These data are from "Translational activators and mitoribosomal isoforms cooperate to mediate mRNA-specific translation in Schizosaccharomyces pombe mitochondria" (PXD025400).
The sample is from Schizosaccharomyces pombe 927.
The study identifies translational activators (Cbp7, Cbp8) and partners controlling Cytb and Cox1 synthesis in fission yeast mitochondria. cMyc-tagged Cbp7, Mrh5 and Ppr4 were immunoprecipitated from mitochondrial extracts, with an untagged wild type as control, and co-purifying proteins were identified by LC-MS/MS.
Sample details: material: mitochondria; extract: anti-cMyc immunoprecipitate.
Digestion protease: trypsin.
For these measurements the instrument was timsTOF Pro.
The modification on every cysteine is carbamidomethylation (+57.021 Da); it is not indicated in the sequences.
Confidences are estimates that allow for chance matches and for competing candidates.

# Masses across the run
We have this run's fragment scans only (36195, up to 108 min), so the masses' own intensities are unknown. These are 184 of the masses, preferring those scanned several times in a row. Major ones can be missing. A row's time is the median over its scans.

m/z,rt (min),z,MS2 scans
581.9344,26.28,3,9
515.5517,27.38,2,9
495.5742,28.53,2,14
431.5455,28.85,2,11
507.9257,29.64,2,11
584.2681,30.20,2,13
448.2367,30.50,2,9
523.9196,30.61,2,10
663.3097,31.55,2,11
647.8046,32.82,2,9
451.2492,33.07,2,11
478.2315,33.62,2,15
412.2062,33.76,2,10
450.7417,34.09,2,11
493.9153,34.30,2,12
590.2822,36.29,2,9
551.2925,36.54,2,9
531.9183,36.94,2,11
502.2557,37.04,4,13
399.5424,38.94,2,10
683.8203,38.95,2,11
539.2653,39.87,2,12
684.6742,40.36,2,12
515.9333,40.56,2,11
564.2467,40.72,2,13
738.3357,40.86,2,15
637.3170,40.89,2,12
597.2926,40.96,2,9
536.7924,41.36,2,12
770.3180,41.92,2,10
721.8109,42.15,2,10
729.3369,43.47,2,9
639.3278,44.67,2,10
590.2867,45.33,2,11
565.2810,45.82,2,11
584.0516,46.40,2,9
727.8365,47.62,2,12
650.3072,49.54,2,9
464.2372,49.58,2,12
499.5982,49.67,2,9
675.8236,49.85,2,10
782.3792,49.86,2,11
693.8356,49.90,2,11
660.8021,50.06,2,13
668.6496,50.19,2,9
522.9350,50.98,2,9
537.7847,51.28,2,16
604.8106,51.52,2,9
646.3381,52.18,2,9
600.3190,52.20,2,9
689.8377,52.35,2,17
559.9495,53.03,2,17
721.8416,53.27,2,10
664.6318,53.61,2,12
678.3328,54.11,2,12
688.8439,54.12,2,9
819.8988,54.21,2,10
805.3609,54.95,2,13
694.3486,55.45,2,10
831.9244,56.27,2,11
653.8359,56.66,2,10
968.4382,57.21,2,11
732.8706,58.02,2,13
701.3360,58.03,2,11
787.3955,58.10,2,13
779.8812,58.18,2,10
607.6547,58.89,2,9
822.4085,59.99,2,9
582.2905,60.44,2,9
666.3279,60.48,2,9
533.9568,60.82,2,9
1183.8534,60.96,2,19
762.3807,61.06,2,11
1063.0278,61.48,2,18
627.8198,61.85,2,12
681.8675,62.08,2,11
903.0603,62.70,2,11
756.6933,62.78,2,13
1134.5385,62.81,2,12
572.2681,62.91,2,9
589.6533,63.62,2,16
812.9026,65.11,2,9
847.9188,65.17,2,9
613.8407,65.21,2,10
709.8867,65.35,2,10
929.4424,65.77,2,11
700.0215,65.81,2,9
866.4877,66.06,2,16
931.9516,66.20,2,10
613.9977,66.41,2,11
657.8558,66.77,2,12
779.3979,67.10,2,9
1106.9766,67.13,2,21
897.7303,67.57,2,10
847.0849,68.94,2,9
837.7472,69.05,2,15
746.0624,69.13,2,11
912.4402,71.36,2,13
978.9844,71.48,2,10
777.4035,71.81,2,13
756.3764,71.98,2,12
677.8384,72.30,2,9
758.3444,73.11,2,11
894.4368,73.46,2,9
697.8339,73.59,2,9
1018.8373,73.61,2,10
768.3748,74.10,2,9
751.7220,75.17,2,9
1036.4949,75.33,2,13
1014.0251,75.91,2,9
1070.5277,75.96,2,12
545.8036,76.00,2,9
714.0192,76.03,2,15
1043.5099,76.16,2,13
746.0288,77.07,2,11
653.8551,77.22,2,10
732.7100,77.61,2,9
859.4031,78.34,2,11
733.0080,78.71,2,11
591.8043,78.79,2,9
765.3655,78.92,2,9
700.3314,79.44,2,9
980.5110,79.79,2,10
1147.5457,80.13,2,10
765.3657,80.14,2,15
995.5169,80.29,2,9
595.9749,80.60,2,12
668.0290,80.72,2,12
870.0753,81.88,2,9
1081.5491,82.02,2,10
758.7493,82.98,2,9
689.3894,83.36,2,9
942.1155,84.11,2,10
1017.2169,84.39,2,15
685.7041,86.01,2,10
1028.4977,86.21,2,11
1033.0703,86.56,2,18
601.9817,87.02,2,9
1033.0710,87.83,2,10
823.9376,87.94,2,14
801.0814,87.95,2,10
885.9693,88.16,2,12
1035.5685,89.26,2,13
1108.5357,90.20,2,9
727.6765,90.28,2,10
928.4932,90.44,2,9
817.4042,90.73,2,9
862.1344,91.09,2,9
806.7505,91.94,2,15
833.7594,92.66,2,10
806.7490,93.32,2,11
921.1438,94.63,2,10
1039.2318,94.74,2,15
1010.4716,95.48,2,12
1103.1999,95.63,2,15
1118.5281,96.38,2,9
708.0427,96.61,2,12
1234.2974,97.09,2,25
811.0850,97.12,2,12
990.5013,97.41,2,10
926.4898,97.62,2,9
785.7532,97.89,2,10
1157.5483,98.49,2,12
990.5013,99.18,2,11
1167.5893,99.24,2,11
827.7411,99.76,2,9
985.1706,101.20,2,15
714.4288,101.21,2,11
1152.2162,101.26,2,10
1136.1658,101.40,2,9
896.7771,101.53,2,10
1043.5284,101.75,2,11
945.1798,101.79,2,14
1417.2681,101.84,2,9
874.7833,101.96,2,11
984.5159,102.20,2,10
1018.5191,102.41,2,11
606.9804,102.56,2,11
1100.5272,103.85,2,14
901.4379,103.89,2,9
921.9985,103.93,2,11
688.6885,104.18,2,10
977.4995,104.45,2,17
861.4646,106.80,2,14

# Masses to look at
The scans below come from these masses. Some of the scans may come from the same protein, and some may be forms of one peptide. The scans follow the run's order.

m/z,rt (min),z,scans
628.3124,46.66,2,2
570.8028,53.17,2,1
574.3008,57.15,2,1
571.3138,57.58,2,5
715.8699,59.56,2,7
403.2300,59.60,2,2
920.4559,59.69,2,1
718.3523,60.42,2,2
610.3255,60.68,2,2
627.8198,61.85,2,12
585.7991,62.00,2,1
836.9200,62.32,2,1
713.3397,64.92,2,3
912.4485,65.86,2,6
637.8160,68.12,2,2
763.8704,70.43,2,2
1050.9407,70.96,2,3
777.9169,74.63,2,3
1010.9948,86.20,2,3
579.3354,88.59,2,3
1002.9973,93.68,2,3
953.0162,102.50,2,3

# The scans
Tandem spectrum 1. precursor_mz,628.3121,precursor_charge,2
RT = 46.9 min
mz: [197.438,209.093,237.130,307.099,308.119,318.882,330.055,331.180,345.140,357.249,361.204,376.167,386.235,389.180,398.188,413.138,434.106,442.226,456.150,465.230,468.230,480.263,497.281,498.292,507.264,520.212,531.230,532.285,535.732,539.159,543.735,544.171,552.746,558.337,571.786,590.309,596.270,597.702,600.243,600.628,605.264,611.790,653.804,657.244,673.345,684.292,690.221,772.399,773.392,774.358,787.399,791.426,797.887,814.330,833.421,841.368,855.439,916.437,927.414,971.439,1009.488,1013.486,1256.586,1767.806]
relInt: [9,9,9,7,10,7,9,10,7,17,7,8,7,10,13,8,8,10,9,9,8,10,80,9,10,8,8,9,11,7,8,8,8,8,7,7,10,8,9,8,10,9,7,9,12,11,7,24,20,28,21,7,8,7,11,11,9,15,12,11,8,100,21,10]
Peptide: ELPENDNSPLK
Match confidence: confident, 99%
Other candidates: none in contention
Source protein: Saccharopine dehydrogenase [NAD(+), L-lysine-forming] (lys3, Q09694)
Annotated peaks: y9 1013.486, y7 787.399, y3 357.249, y8 916.437, y6 673.345, int. PENDNS 657.244

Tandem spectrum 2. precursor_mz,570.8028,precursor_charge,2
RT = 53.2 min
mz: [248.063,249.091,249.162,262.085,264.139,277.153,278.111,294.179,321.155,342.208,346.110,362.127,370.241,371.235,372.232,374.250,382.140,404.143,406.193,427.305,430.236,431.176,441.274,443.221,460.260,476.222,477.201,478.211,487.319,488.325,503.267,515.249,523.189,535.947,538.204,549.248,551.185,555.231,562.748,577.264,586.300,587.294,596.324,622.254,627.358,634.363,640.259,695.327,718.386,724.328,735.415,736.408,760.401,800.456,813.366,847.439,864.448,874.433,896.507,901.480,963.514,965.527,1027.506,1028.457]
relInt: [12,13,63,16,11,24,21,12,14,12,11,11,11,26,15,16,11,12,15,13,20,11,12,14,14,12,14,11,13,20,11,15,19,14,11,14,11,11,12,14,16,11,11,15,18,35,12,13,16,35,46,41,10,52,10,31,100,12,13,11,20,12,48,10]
Peptide: LYETM[+15.9949]VQKL
Match confidence: confident, 99%
Other candidates: none in contention
Source protein: Saccharopine dehydrogenase [NAD(+), L-lysine-forming] (lys3, Q09694)
Annotated peaks: y7 864.448, a2 249.162, y8 1027.506, y6 735.415, y5 634.363, y7-NH3 847.439, y3-NH3 371.235, b2 277.153, y8-CH4SO 963.514, y6-NH3 718.386, b3 406.193, int. ETM[+15.9949]V 477.201, y4 487.319, y3-H2O 370.241

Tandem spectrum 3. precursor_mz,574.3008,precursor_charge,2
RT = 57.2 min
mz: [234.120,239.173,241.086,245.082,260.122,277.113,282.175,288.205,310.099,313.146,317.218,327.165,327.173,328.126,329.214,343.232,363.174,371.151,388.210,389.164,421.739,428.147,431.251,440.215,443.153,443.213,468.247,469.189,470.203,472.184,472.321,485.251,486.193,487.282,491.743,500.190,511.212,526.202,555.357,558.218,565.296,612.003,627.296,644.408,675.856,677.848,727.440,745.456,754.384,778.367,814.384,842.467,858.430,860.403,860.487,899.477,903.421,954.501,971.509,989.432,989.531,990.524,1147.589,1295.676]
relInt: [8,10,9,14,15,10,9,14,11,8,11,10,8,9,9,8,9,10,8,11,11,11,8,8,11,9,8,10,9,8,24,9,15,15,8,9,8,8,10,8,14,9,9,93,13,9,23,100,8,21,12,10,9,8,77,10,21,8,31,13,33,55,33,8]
Peptide: SAEDTATAILR
Match confidence: confident, 99%
Other candidates: none in contention
Source protein: Cell division cycle protein 48 (cdc48, Q9P3A7)
Annotated peaks: y7 745.456, y6 644.408, y8 860.487, y9 989.531, y9-H2O 971.509, y4 472.321, y7-H2O 727.440, a3 260.122, precursor-H2O^2 565.296, y2 288.205, y8-H2O^2 421.739, y8-H2O 842.467, y5-H2O 555.357, b9 860.403

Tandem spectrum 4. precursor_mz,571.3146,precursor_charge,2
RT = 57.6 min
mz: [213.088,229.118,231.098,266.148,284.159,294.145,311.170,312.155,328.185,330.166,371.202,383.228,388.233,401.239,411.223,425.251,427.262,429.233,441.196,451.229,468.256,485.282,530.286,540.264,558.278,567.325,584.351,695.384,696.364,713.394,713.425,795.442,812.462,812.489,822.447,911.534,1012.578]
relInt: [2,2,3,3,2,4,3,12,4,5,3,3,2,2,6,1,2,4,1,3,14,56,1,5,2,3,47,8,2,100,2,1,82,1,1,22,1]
Peptide: ETVVEVPNVR
Match confidence: confident, 99%
Other candidates: none in contention
Source protein: Cell division cycle protein 48 (cdc48, Q9P3A7)
Annotated peaks: y6 713.394, y7 812.462, y4 485.282, y5 584.351, y8 911.534, y4-NH3 468.256, b3-H2O 312.155, y6-H2O 695.384, b4-H2O 411.223, b3 330.166, b5-H2O 540.264, int. VVE 328.185, b4 429.233, int. VPN 311.170, y5-NH3 567.325, y3-NH3 371.202, b2 231.098, b2-H2O 213.088, y6-NH3 696.364, b5 558.278, a4 401.239, int. VE 229.118, y3 388.233, y7-NH3 795.442, y9 1012.578

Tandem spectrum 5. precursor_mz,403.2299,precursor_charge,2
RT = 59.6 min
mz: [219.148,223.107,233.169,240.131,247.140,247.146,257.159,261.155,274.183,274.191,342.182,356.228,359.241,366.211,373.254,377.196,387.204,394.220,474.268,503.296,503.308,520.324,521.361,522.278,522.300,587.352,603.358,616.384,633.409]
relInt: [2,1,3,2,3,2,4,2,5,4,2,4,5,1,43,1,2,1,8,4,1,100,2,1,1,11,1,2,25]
Peptide: GDLFVVR
Match confidence: confident, 98%
Other candidates: none in contention
Source protein: Cell division cycle protein 48 (cdc48, Q9P3A7)
Annotated peaks: y4 520.324, y3 373.254, y5 633.409, y2-NH3 257.159, y4-NH3 503.296, y3-NH3 356.228, y2 274.191, y5-NH3 616.384, int. FV 247.146, int. FV-CO 219.148, precursor-H2O^2 394.220, y6-NH3^2 366.211

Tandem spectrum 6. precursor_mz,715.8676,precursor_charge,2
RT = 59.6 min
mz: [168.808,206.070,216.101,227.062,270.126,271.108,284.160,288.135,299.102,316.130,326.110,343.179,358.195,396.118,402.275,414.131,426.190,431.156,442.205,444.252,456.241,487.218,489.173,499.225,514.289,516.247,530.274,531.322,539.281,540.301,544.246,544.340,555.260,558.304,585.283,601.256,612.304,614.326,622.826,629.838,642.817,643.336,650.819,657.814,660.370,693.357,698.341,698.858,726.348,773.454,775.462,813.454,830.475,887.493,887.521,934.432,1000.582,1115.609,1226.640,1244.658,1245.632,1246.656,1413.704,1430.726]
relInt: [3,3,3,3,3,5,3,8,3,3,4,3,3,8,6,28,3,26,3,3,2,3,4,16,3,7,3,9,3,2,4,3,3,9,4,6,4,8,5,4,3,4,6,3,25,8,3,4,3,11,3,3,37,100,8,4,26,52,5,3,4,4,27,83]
Peptide: WEDIGGLEEVKR
Match confidence: confident, 99%
Other candidates: none in contention
Source protein: Cell division cycle protein 48 (cdc48, Q9P3A7)
Annotated peaks: y8 887.493, precursor 1430.726, y10 1115.609, y7 830.475, y9 1000.582, b3 431.156, y5 660.370, y6 773.454, y4 531.322, y10^2 558.304, a2 288.135, y11-NH3^2 614.326, a4 516.247, y3 402.275, b5 601.256, y11-H2O 1226.640, y11^2 622.826, y5-NH3 643.336, b4 544.246, b2 316.130, y4-NH3 514.289, y8^2 444.252, y11 1244.658, y7-NH3 813.454

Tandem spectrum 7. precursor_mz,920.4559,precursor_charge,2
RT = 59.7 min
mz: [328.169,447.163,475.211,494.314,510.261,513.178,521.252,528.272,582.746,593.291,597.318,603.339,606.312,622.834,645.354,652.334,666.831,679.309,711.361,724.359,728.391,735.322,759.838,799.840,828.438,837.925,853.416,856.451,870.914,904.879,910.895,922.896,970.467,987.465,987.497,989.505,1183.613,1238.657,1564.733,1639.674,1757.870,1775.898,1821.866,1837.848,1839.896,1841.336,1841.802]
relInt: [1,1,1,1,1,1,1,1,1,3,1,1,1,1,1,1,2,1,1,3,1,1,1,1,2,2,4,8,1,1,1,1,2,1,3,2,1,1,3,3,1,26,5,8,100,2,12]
Peptide: ELRETVQMPVM[+15.9949]YAEK
Match confidence: fairly confident, 90%
Other candidates: none in contention
Source protein: Cell division cycle protein 48 (cdc48, Q9P3A7)
Annotated peaks: precursor 1839.896, b7 856.451, y7 853.416, y5-CH4SO 593.291, b13 1564.733, b8 987.497, b8-NH3 970.467, b4 528.272, b6-NH3 711.361, b6 728.391, y4 510.261, b10 1183.613

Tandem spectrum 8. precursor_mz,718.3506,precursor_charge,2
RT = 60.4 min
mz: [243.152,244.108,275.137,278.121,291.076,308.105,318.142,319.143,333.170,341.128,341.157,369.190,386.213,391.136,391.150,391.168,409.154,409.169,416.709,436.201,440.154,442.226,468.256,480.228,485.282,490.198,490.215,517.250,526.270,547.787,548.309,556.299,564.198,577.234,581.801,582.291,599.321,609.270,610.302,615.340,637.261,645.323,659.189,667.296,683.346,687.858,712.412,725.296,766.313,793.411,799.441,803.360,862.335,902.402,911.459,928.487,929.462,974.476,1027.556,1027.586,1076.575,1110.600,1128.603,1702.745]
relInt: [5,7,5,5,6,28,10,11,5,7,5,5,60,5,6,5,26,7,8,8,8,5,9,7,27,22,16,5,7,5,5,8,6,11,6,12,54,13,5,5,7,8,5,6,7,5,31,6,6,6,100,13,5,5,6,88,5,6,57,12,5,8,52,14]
Peptide: FCTVESLNVPNR
Match confidence: confident, 99%
Other candidates: none in contention
Source protein: Saccharopine dehydrogenase [NAD(+), L-lysine-forming] (lys3, Q09694)
Annotated peaks: y7 799.441, y8 928.487, y3 386.213, y9 1027.556, y5 599.321, y10 1128.603, y6 712.412, b2 308.105, y4 485.282, b3 409.154, int. CTVE 490.198, b4-H2O 490.215, a5 609.270, y5-NH3 582.291, y4-NH3 468.256, y10-NH3^2 556.299, y10-H2O 1110.600, b5 637.261, b3-H2O 391.150, y8-NH3 911.459, y3-NH3 369.190

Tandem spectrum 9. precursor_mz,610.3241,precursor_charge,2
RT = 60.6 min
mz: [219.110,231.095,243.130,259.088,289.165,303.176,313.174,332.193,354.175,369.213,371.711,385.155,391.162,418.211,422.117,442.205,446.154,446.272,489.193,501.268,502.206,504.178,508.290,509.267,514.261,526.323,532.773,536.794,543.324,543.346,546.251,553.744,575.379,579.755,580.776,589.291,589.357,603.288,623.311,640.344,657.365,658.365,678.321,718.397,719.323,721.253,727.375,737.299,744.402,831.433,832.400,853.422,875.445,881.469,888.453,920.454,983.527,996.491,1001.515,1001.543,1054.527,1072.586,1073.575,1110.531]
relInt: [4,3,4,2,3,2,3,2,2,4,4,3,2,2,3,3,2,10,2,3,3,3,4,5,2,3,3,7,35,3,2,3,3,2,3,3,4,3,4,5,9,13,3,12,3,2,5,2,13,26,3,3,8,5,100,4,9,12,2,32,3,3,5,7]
Peptide: FALGSSNPSALR
Match confidence: confident, 99%
Other candidates: none in contention
Source protein: Cell division cycle protein 48 (cdc48, Q9P3A7)
Annotated peaks: y9 888.453, y5 543.324, y10 1001.543, y8 831.433, y7 744.402, y4 446.272, y6 657.365, y10-H2O 983.527, y11^2 536.794, y7-NH3 727.375, y6-NH3 640.344, b2 219.110, int. PSAL 369.213, y10^2 501.268, y11 1072.586, b3 332.193

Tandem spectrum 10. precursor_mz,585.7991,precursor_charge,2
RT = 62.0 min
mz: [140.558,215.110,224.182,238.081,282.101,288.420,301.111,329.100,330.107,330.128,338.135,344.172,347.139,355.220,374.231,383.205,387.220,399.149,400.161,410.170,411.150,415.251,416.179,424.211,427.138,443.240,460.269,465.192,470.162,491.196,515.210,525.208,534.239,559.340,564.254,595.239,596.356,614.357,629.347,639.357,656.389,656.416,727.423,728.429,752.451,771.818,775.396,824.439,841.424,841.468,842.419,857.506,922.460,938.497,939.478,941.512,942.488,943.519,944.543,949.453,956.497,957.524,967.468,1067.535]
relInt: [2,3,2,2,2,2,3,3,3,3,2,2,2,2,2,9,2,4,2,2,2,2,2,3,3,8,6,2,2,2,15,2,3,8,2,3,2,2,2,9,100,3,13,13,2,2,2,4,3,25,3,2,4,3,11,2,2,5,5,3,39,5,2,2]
Peptide: DVDNAPVWVR
Match confidence: confident, 99%
Other candidates: none in contention
Source protein: Saccharopine dehydrogenase [NAD(+), L-lysine-forming] (lys3, Q09694)
Annotated peaks: y5 656.389, y8 956.497, y7 841.468, b5 515.210, y6 727.423, y8-NH3 939.478, y5-NH3 639.357, int. PVW 383.205, y4 559.340, y3-NH3 443.240, y3 460.269, y7-NH3 824.439, b3 330.128, y8-H2O 938.497, b6-NH3 595.239

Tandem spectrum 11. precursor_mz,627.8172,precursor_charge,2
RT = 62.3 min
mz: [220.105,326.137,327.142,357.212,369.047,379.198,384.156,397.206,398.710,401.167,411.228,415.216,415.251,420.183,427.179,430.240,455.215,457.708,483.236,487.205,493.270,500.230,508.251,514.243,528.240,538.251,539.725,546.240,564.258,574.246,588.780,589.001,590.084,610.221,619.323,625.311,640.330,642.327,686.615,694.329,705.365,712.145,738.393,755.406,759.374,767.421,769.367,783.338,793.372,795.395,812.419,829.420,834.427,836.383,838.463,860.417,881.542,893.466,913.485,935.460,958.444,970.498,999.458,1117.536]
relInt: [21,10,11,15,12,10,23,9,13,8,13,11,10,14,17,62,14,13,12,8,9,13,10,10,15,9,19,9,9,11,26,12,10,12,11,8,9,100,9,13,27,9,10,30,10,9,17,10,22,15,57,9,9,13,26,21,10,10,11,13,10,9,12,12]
Peptide: EVDVGIPDPTGR
Match confidence: fairly confident, 90%
Other candidates: none in contention
Source protein: Cell division cycle protein 48 (cdc48, Q9P3A7)
Annotated peaks: y6 642.327, y4 430.240, y8 812.419, y7 755.406, y8-NH3 795.395, y5-NH3 528.240, b5 500.230, b3-H2O 326.137

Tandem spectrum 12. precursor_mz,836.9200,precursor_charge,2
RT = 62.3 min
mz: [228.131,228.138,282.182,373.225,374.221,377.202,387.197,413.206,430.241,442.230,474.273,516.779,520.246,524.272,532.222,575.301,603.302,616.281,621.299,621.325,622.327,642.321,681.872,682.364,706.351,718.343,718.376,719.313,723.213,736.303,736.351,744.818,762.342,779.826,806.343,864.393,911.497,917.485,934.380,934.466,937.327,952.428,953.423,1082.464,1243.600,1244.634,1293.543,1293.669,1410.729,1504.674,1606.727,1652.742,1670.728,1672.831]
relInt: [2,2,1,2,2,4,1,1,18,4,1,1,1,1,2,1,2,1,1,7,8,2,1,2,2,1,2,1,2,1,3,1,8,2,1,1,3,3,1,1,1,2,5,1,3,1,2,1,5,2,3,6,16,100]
Peptide: FDREVDVGIPDPTGR
Match confidence: fairly confident, 90%
Other candidates: none in contention
Source protein: Cell division cycle protein 48 (cdc48, Q9P3A7)
Annotated peaks: precursor 1672.831, y4 430.241, b6 762.342, y13 1410.729, y9 911.497, b11 1243.600, y6 642.321
Apparently also in the isolation window: INVDM[+15.9949]ESEDPFKTE, 2+, precursor 835.37. Ions: y3 377.202, b4 442.230, y4 524.272, y5 621.325, y6 736.351, b8 934.380, y8 952.428

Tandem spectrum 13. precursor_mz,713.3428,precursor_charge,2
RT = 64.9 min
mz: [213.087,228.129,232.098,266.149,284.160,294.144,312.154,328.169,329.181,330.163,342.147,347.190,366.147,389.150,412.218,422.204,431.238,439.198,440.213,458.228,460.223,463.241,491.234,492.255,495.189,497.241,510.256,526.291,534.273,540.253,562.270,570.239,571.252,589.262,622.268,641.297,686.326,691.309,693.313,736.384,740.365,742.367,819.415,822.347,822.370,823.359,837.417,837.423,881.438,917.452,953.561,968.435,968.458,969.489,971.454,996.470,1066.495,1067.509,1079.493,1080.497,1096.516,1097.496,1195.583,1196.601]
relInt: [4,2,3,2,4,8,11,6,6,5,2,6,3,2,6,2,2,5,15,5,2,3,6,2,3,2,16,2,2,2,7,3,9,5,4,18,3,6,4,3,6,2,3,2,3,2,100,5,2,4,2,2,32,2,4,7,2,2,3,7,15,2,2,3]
Peptide: ETVQMPVMYAEK
Match confidence: confident, 99%
Other candidates: none in contention
Source protein: Cell division cycle protein 48 (cdc48, Q9P3A7)
Annotated peaks: y7 837.417, y8 968.458, y5 641.297, y4 510.256, y9 1096.516, b4-H2O 440.213, b3-H2O 312.154, b5-H2O 571.252, int. PVMYA 562.270, y3-H2O 329.181, y6 740.365, int. PVMYAE 691.309, int. PVMY 491.234, y3 347.190, int. MPV 328.169, b4 458.228, b3 330.163, b5 589.262, b2-H2O 213.087, b6 686.326, y7-H2O 819.415, int. MYA 366.147, int. MYAE 495.189, b9 1079.493, y10 1195.583, y9-NH3^2 540.253, int. TVQM 460.223

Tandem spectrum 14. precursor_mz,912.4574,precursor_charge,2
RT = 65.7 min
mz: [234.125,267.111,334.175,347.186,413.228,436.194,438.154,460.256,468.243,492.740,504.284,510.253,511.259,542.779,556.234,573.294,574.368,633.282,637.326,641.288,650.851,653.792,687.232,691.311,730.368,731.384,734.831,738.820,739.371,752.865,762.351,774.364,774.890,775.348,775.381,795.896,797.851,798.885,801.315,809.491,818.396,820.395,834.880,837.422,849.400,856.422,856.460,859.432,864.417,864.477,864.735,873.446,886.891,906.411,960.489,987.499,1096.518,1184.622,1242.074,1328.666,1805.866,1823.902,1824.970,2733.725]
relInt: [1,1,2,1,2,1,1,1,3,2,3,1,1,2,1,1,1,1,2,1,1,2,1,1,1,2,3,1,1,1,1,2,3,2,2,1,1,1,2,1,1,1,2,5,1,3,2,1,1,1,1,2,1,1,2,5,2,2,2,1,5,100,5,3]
Relative to scan 7, this peptide measures about 16.00 Da lighter. Recurring here: that scan's b7, b8 and y4. Shifted by that mass: scan 7's y7 to 837.422.
Peptide: ELRETVQMPVMYAEK
Match confidence: fairly confident, 90%
Other candidates: none in contention
Source protein: Cell division cycle protein 48 (cdc48, Q9P3A7)
Annotated peaks: precursor 1823.902, b8 987.499, y7 837.422, b13^2 774.890, b7 856.460, b9^2 542.779, y9 1096.518, y3 347.186, b12-H2O^2 730.368, b12^2 739.371, b4-NH3 511.259, y7-NH3 820.395, y4 510.253, y5 641.288

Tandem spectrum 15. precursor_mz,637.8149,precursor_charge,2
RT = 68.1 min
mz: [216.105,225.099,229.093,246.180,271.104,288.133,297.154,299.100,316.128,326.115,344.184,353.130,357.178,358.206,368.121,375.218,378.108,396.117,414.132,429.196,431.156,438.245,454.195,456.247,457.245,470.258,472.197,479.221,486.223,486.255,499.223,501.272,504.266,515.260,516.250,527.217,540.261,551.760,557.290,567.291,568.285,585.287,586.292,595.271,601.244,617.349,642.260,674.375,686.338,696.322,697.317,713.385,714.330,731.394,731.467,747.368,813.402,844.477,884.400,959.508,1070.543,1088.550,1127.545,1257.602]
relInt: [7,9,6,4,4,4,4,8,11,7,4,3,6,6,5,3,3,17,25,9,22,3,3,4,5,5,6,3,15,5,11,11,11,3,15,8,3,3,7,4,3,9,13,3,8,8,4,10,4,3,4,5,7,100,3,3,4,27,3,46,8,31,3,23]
Compared with scan 6, this peptide measures about 156.11 Da lighter. Recurring here: scan 6's b2 and b3. Moved by the same mass: scan 6's y4 to 375.218 (y3 here), y5 to 504.266 (y4 here), y6 to 617.349 (y5 here), y7 to 674.375 (y6 here), y8 to 731.394 (y7 here).
Peptide: WEDIGGLEEVK
Match confidence: confident, 99%
Other candidates: none in contention
Source protein: Cell division cycle protein 48 (cdc48, Q9P3A7)
Annotated peaks: y7 731.394, y9 959.508, y10 1088.550, y8 844.477, b3 431.156, b2 316.128, y4 504.266, y6 674.375, int. GLEE 429.196, y10-H2O 1070.543, y5 617.349, int. GGLE 357.178, y7-H2O 713.385, y4-H2O 486.255, y2 246.180, a2 288.133, y3 375.218

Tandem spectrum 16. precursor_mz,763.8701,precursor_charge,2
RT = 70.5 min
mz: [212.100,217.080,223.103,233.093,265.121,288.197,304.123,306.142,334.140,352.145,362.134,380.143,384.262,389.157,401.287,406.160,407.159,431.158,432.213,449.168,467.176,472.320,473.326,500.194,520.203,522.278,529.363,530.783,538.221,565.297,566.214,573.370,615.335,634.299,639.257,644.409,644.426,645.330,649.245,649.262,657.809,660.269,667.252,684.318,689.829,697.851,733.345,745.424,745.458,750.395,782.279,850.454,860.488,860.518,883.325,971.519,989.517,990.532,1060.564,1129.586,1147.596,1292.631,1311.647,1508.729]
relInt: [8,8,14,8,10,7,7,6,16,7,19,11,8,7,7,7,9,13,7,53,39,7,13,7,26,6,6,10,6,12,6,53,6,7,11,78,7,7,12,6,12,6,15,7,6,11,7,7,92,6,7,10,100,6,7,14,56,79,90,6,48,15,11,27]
Against scan 3, the neutral mass is about 379.14 Da heavier. Recurring here: that scan's y4, y6, y7, y8 and y9.
Peptide: DTYSAEDTATAILR
Match confidence: confident, 99%
Other candidates: none in contention
Source protein: Cell division cycle protein 48 (cdc48, Q9P3A7)
Annotated peaks: y8 860.488, y7 745.458, y10 1060.564, y6 644.409, y9 989.517, b4-H2O 449.168, y5 573.370, y11 1147.596, b4 467.176, b5-H2O 520.203, b3-H2O 362.134, b6 667.252, y12-H2O 1292.631, y9-H2O 971.519, b6-H2O 649.245, y11-H2O^2 565.297, a6 639.257, b3 380.143, y13-NH3^2 697.851, y10^2 530.783, y3-NH3 384.262, b2 217.080, y4 472.320, y3 401.287, a3 352.145, b8 883.325, b7 782.279, y10-NH3^2 522.278, y11-H2O 1129.586, b5 538.221

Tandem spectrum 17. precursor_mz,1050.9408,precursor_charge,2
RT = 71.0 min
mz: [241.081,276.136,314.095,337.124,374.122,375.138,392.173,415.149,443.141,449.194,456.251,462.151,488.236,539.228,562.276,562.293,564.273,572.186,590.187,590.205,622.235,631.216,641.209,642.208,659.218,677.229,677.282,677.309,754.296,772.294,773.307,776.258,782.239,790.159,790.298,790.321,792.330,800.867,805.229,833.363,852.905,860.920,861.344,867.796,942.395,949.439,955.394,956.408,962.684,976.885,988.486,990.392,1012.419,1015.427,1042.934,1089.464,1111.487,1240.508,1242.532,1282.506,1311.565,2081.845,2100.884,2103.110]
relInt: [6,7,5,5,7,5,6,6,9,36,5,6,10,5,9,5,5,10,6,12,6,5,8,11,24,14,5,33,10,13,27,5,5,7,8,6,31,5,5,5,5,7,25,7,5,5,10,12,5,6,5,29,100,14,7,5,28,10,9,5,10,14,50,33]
Peptide: EDEESSLAEVGYDDIGGCR
Match confidence: confident, 98%
Other candidates: none in contention
Source protein: Cell division cycle protein 48 (cdc48, Q9P3A7)
Annotated peaks: y9 1012.419, precursor 2100.884, y4 449.194, y6 677.309, y7 792.330, b9 990.392, y10 1111.487, b8 861.344, b6-H2O 659.218, b6 677.229, b7-H2O 772.294, y8 955.394, y12 1311.565, b5-H2O 572.186, y11 1240.508, y5 562.276, b3 374.122, b7 790.321, b5 590.187, y3 392.173, y3-NH3 375.138, b10 1089.464

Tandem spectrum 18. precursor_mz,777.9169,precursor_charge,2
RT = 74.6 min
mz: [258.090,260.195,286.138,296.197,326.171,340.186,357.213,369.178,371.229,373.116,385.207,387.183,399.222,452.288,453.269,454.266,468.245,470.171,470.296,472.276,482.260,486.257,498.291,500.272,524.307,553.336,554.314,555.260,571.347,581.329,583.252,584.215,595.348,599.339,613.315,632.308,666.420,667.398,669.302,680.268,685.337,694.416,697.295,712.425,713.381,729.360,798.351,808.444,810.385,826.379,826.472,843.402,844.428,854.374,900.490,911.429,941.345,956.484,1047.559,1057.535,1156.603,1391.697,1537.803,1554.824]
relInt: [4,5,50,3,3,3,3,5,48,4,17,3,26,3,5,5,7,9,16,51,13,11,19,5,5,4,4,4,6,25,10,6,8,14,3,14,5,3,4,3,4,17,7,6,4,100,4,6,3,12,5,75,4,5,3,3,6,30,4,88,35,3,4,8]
Peptide: LGDIVTINPCPDIK
Match confidence: confident, 99%
Other candidates: none in contention
Source protein: Cell division cycle protein 48 (cdc48, Q9P3A7)
Annotated peaks: y6 729.360, y9 1057.535, y7 843.402, y4 472.276, b3 286.138, a4 371.229, y10 1156.603, y8 956.484, b4 399.222, b6-H2O 581.329, b5 498.291, b7-H2O 694.416, int. GDIV 385.207, a5 470.296, b6 599.339, y5 632.308, y7-NH3 826.379, int. PCPDI 583.252, int. PCPD 470.171, precursor 1554.824, b7 712.425, a6 571.347, y4-H2O 454.266, y2 260.195, b8 826.472, int. PC 258.090, int. CPD 373.116, y3-H2O 357.213, int. PDI 326.171, b13-NH3 1391.697

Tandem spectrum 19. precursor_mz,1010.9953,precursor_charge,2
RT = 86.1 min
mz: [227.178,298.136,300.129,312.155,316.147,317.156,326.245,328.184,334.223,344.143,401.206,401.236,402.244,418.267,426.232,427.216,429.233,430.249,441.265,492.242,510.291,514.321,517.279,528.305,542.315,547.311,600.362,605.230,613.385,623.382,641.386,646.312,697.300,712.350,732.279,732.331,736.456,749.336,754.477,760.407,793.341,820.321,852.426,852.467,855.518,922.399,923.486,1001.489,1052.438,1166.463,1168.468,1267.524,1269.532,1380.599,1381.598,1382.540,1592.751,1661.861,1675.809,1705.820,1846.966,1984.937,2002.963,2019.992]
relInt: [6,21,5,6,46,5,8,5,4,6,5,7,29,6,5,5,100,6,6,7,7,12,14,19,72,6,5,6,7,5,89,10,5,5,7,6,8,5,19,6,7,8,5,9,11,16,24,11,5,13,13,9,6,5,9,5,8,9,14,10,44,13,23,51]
Peptide: DTVLIVLTDEEM[+15.9949]EDGVAR
Match confidence: confident, 99%
Other candidates: none in contention
Source protein: Cell division cycle protein 48 (cdc48, Q9P3A7)
Annotated peaks: b4 429.233, b6 641.386, b5 542.315, b3 316.147, y4 402.244, b3-H2O 298.136, b7 754.477, y8 922.399, y5 517.279, y10 1166.463, a5 514.321, b8 855.518, y6 646.312, y15 1705.820, y11 1267.524, y14 1592.751, int. VLI 326.245, b7-H2O 736.456, y7 793.341, a4 401.236, y12 1380.599, b6-H2O 623.382

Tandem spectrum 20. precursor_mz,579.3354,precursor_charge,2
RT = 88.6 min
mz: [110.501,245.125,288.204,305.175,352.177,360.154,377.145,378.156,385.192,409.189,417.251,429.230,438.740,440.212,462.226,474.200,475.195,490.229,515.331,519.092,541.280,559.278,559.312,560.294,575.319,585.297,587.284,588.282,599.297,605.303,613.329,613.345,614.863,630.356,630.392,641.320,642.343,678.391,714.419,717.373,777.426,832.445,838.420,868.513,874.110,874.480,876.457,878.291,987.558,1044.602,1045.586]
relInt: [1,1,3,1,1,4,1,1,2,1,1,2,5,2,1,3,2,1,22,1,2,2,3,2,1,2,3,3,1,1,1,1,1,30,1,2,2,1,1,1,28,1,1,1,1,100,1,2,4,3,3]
Peptide: IGIPFDNILR
Match confidence: confident, 99%
Other candidates: none in contention
Source protein: Saccharopine dehydrogenase [NAD(+), L-lysine-forming] (lys3, Q09694)
Annotated peaks: y7 874.480, y5 630.356, y6 777.426, y4 515.331, int. PFD 360.154, y8 987.558, y2 288.204, int. PFDN 474.200, int. PFDNI 587.284, y9 1044.602, y7-NH3^2 429.230, int. FDNI 490.229, y5-NH3 613.329, int. FDN 377.145

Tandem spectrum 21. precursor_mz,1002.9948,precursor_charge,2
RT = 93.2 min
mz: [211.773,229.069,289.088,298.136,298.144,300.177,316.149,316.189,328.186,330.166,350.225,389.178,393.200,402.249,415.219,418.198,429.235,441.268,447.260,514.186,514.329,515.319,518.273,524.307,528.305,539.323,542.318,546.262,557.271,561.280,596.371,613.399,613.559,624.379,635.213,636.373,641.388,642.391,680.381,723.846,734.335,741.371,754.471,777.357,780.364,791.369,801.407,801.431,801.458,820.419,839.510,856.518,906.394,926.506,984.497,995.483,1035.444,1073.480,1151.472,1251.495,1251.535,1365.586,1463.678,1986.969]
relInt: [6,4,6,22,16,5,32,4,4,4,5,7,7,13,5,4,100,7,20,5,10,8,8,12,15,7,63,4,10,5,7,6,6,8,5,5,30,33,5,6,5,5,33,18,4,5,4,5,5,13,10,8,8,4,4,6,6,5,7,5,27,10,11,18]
Compared with scan 19, this peptide measures about 16.00 Da lighter. The peaks in common include scan 19's b3, b4, b5, b6, b7 and y4. Moved by the same mass: scan 19's y7 to 777.357, y8 to 906.394, y11 to 1251.535.
Peptide: DTVLIVLTDEEMEDGVAR
Match confidence: confident, 99%
Other candidates: none in contention
Source protein: Cell division cycle protein 48 (cdc48, Q9P3A7)
Annotated peaks: b4 429.235, b5 542.318, b7 754.471, b3 316.149, b6 641.388, y11 1251.535, b3-H2O 298.136, y7 777.357, y4 402.249, b5-H2O 524.307, y13 1463.678, y8 906.394, y9 1035.444, y14-NH3^2 780.364, int. LTD 330.166

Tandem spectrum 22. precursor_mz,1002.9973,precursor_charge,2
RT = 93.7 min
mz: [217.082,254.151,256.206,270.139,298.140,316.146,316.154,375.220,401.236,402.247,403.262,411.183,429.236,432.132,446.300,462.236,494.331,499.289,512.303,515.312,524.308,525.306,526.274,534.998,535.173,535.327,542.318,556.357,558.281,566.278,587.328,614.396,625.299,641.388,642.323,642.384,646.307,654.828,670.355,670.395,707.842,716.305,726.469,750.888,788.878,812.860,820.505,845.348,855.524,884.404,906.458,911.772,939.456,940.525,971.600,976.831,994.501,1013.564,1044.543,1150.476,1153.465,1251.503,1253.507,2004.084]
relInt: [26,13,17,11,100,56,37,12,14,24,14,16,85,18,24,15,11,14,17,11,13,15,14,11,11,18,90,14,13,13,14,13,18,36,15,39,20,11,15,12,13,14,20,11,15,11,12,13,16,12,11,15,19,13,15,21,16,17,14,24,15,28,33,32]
Same precursor as scan 21 and at about the same time. The peaks in common include scan 21's b3, b4, b5, b6 and y4.
Peptide: DTVLIVLTDEEMEDGVAR
Match confidence: confident, 99%
Other candidates: none in contention
Source protein: Cell division cycle protein 48 (cdc48, Q9P3A7)
Annotated peaks: b3-H2O 298.140, b5 542.318, b4 429.236, b3 316.154, b6 641.388, y11 1251.503, b2 217.082, y4 402.247, y10 1150.476, y6 646.307, b8 855.524, y14^2 788.878, b5-H2O 524.308

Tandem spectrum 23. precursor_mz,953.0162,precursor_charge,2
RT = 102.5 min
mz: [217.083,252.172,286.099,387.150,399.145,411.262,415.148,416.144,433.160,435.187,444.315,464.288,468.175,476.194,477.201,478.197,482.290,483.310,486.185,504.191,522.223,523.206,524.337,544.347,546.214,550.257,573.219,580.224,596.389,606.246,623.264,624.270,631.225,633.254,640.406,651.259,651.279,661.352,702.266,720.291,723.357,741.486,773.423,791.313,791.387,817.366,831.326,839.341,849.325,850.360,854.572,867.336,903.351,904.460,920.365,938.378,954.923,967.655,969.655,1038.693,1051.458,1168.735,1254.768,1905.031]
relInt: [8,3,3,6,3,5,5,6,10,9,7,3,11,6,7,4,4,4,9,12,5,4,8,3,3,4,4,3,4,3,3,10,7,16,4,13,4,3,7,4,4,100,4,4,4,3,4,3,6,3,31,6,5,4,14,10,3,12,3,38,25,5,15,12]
Peptide: ESSEAFSEALIPSLLALK
Match confidence: confident, 99%
Other candidates: none in contention
Source protein: Saccharopine dehydrogenase [NAD(+), L-lysine-forming] (lys3, Q09694)
Annotated peaks: y7 741.486, y10 1038.693, y8 854.572, b10 1051.458, b6-H2O 633.254, y12 1254.768, b9-H2O 920.365, b6 651.259, b5 504.191, y9 967.655, precursor 1905.031, b4 433.160, b9 938.378, b5-H2O 486.185, int. SEAF 435.187, b2 217.083, y4 444.315, b8-H2O 849.325, b8 867.336, int. LIPS 411.262, b4-H2O 415.148, a6 623.264, a8 839.341

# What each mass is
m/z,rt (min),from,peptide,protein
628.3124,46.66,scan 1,ELPENDNSPLK,lys3
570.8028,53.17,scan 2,LYETM[+15.9949]VQKL,lys3
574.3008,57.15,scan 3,SAEDTATAILR,cdc48
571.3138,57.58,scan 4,ETVVEVPNVR,cdc48
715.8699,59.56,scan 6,WEDIGGLEEVKR,cdc48
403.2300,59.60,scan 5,GDLFVVR,cdc48
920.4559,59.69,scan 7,ELRETVQMPVM[+15.9949]YAEK,cdc48
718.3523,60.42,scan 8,FCTVESLNVPNR,lys3
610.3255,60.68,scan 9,FALGSSNPSALR,cdc48
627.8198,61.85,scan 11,EVDVGIPDPTGR,cdc48
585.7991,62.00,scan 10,DVDNAPVWVR,lys3
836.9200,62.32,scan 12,FDREVDVGIPDPTGR,cdc48
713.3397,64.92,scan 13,ETVQMPVMYAEK,cdc48
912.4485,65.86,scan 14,ELRETVQMPVMYAEK,cdc48
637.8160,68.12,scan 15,WEDIGGLEEVK,cdc48
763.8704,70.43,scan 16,DTYSAEDTATAILR,cdc48
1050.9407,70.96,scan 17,EDEESSLAEVGYDDIGGCR,cdc48
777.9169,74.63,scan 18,LGDIVTINPCPDIK,cdc48
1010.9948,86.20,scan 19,DTVLIVLTDEEM[+15.9949]EDGVAR,cdc48
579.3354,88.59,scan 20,IGIPFDNILR,lys3
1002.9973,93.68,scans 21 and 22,DTVLIVLTDEEMEDGVAR,cdc48
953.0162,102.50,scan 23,ESSEAFSEALIPSLLALK,lys3

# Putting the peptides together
- Scans 1, 2, 8, 10, 20 and 23: 6 peptides of Saccharopine dehydrogenase [NAD(+), L-lysine-forming] (lys3, Q09694). These scans cover residues 78-88, 216-225, 259-270, 329-356 and 360-368 of its 368 residues.
- Scans 3, 4, 5, 6, 7, 9, 11, 12, 13, 14, 15, 16, 17, 18, 19, 21 and 22: 14 peptides of Cell division cycle protein 48 (cdc48, Q9P3A7). These scans cover residues 25-38, 86-103, 116-129, 169-175, 212-230, 383-397 and 474-522 of its 815 residues.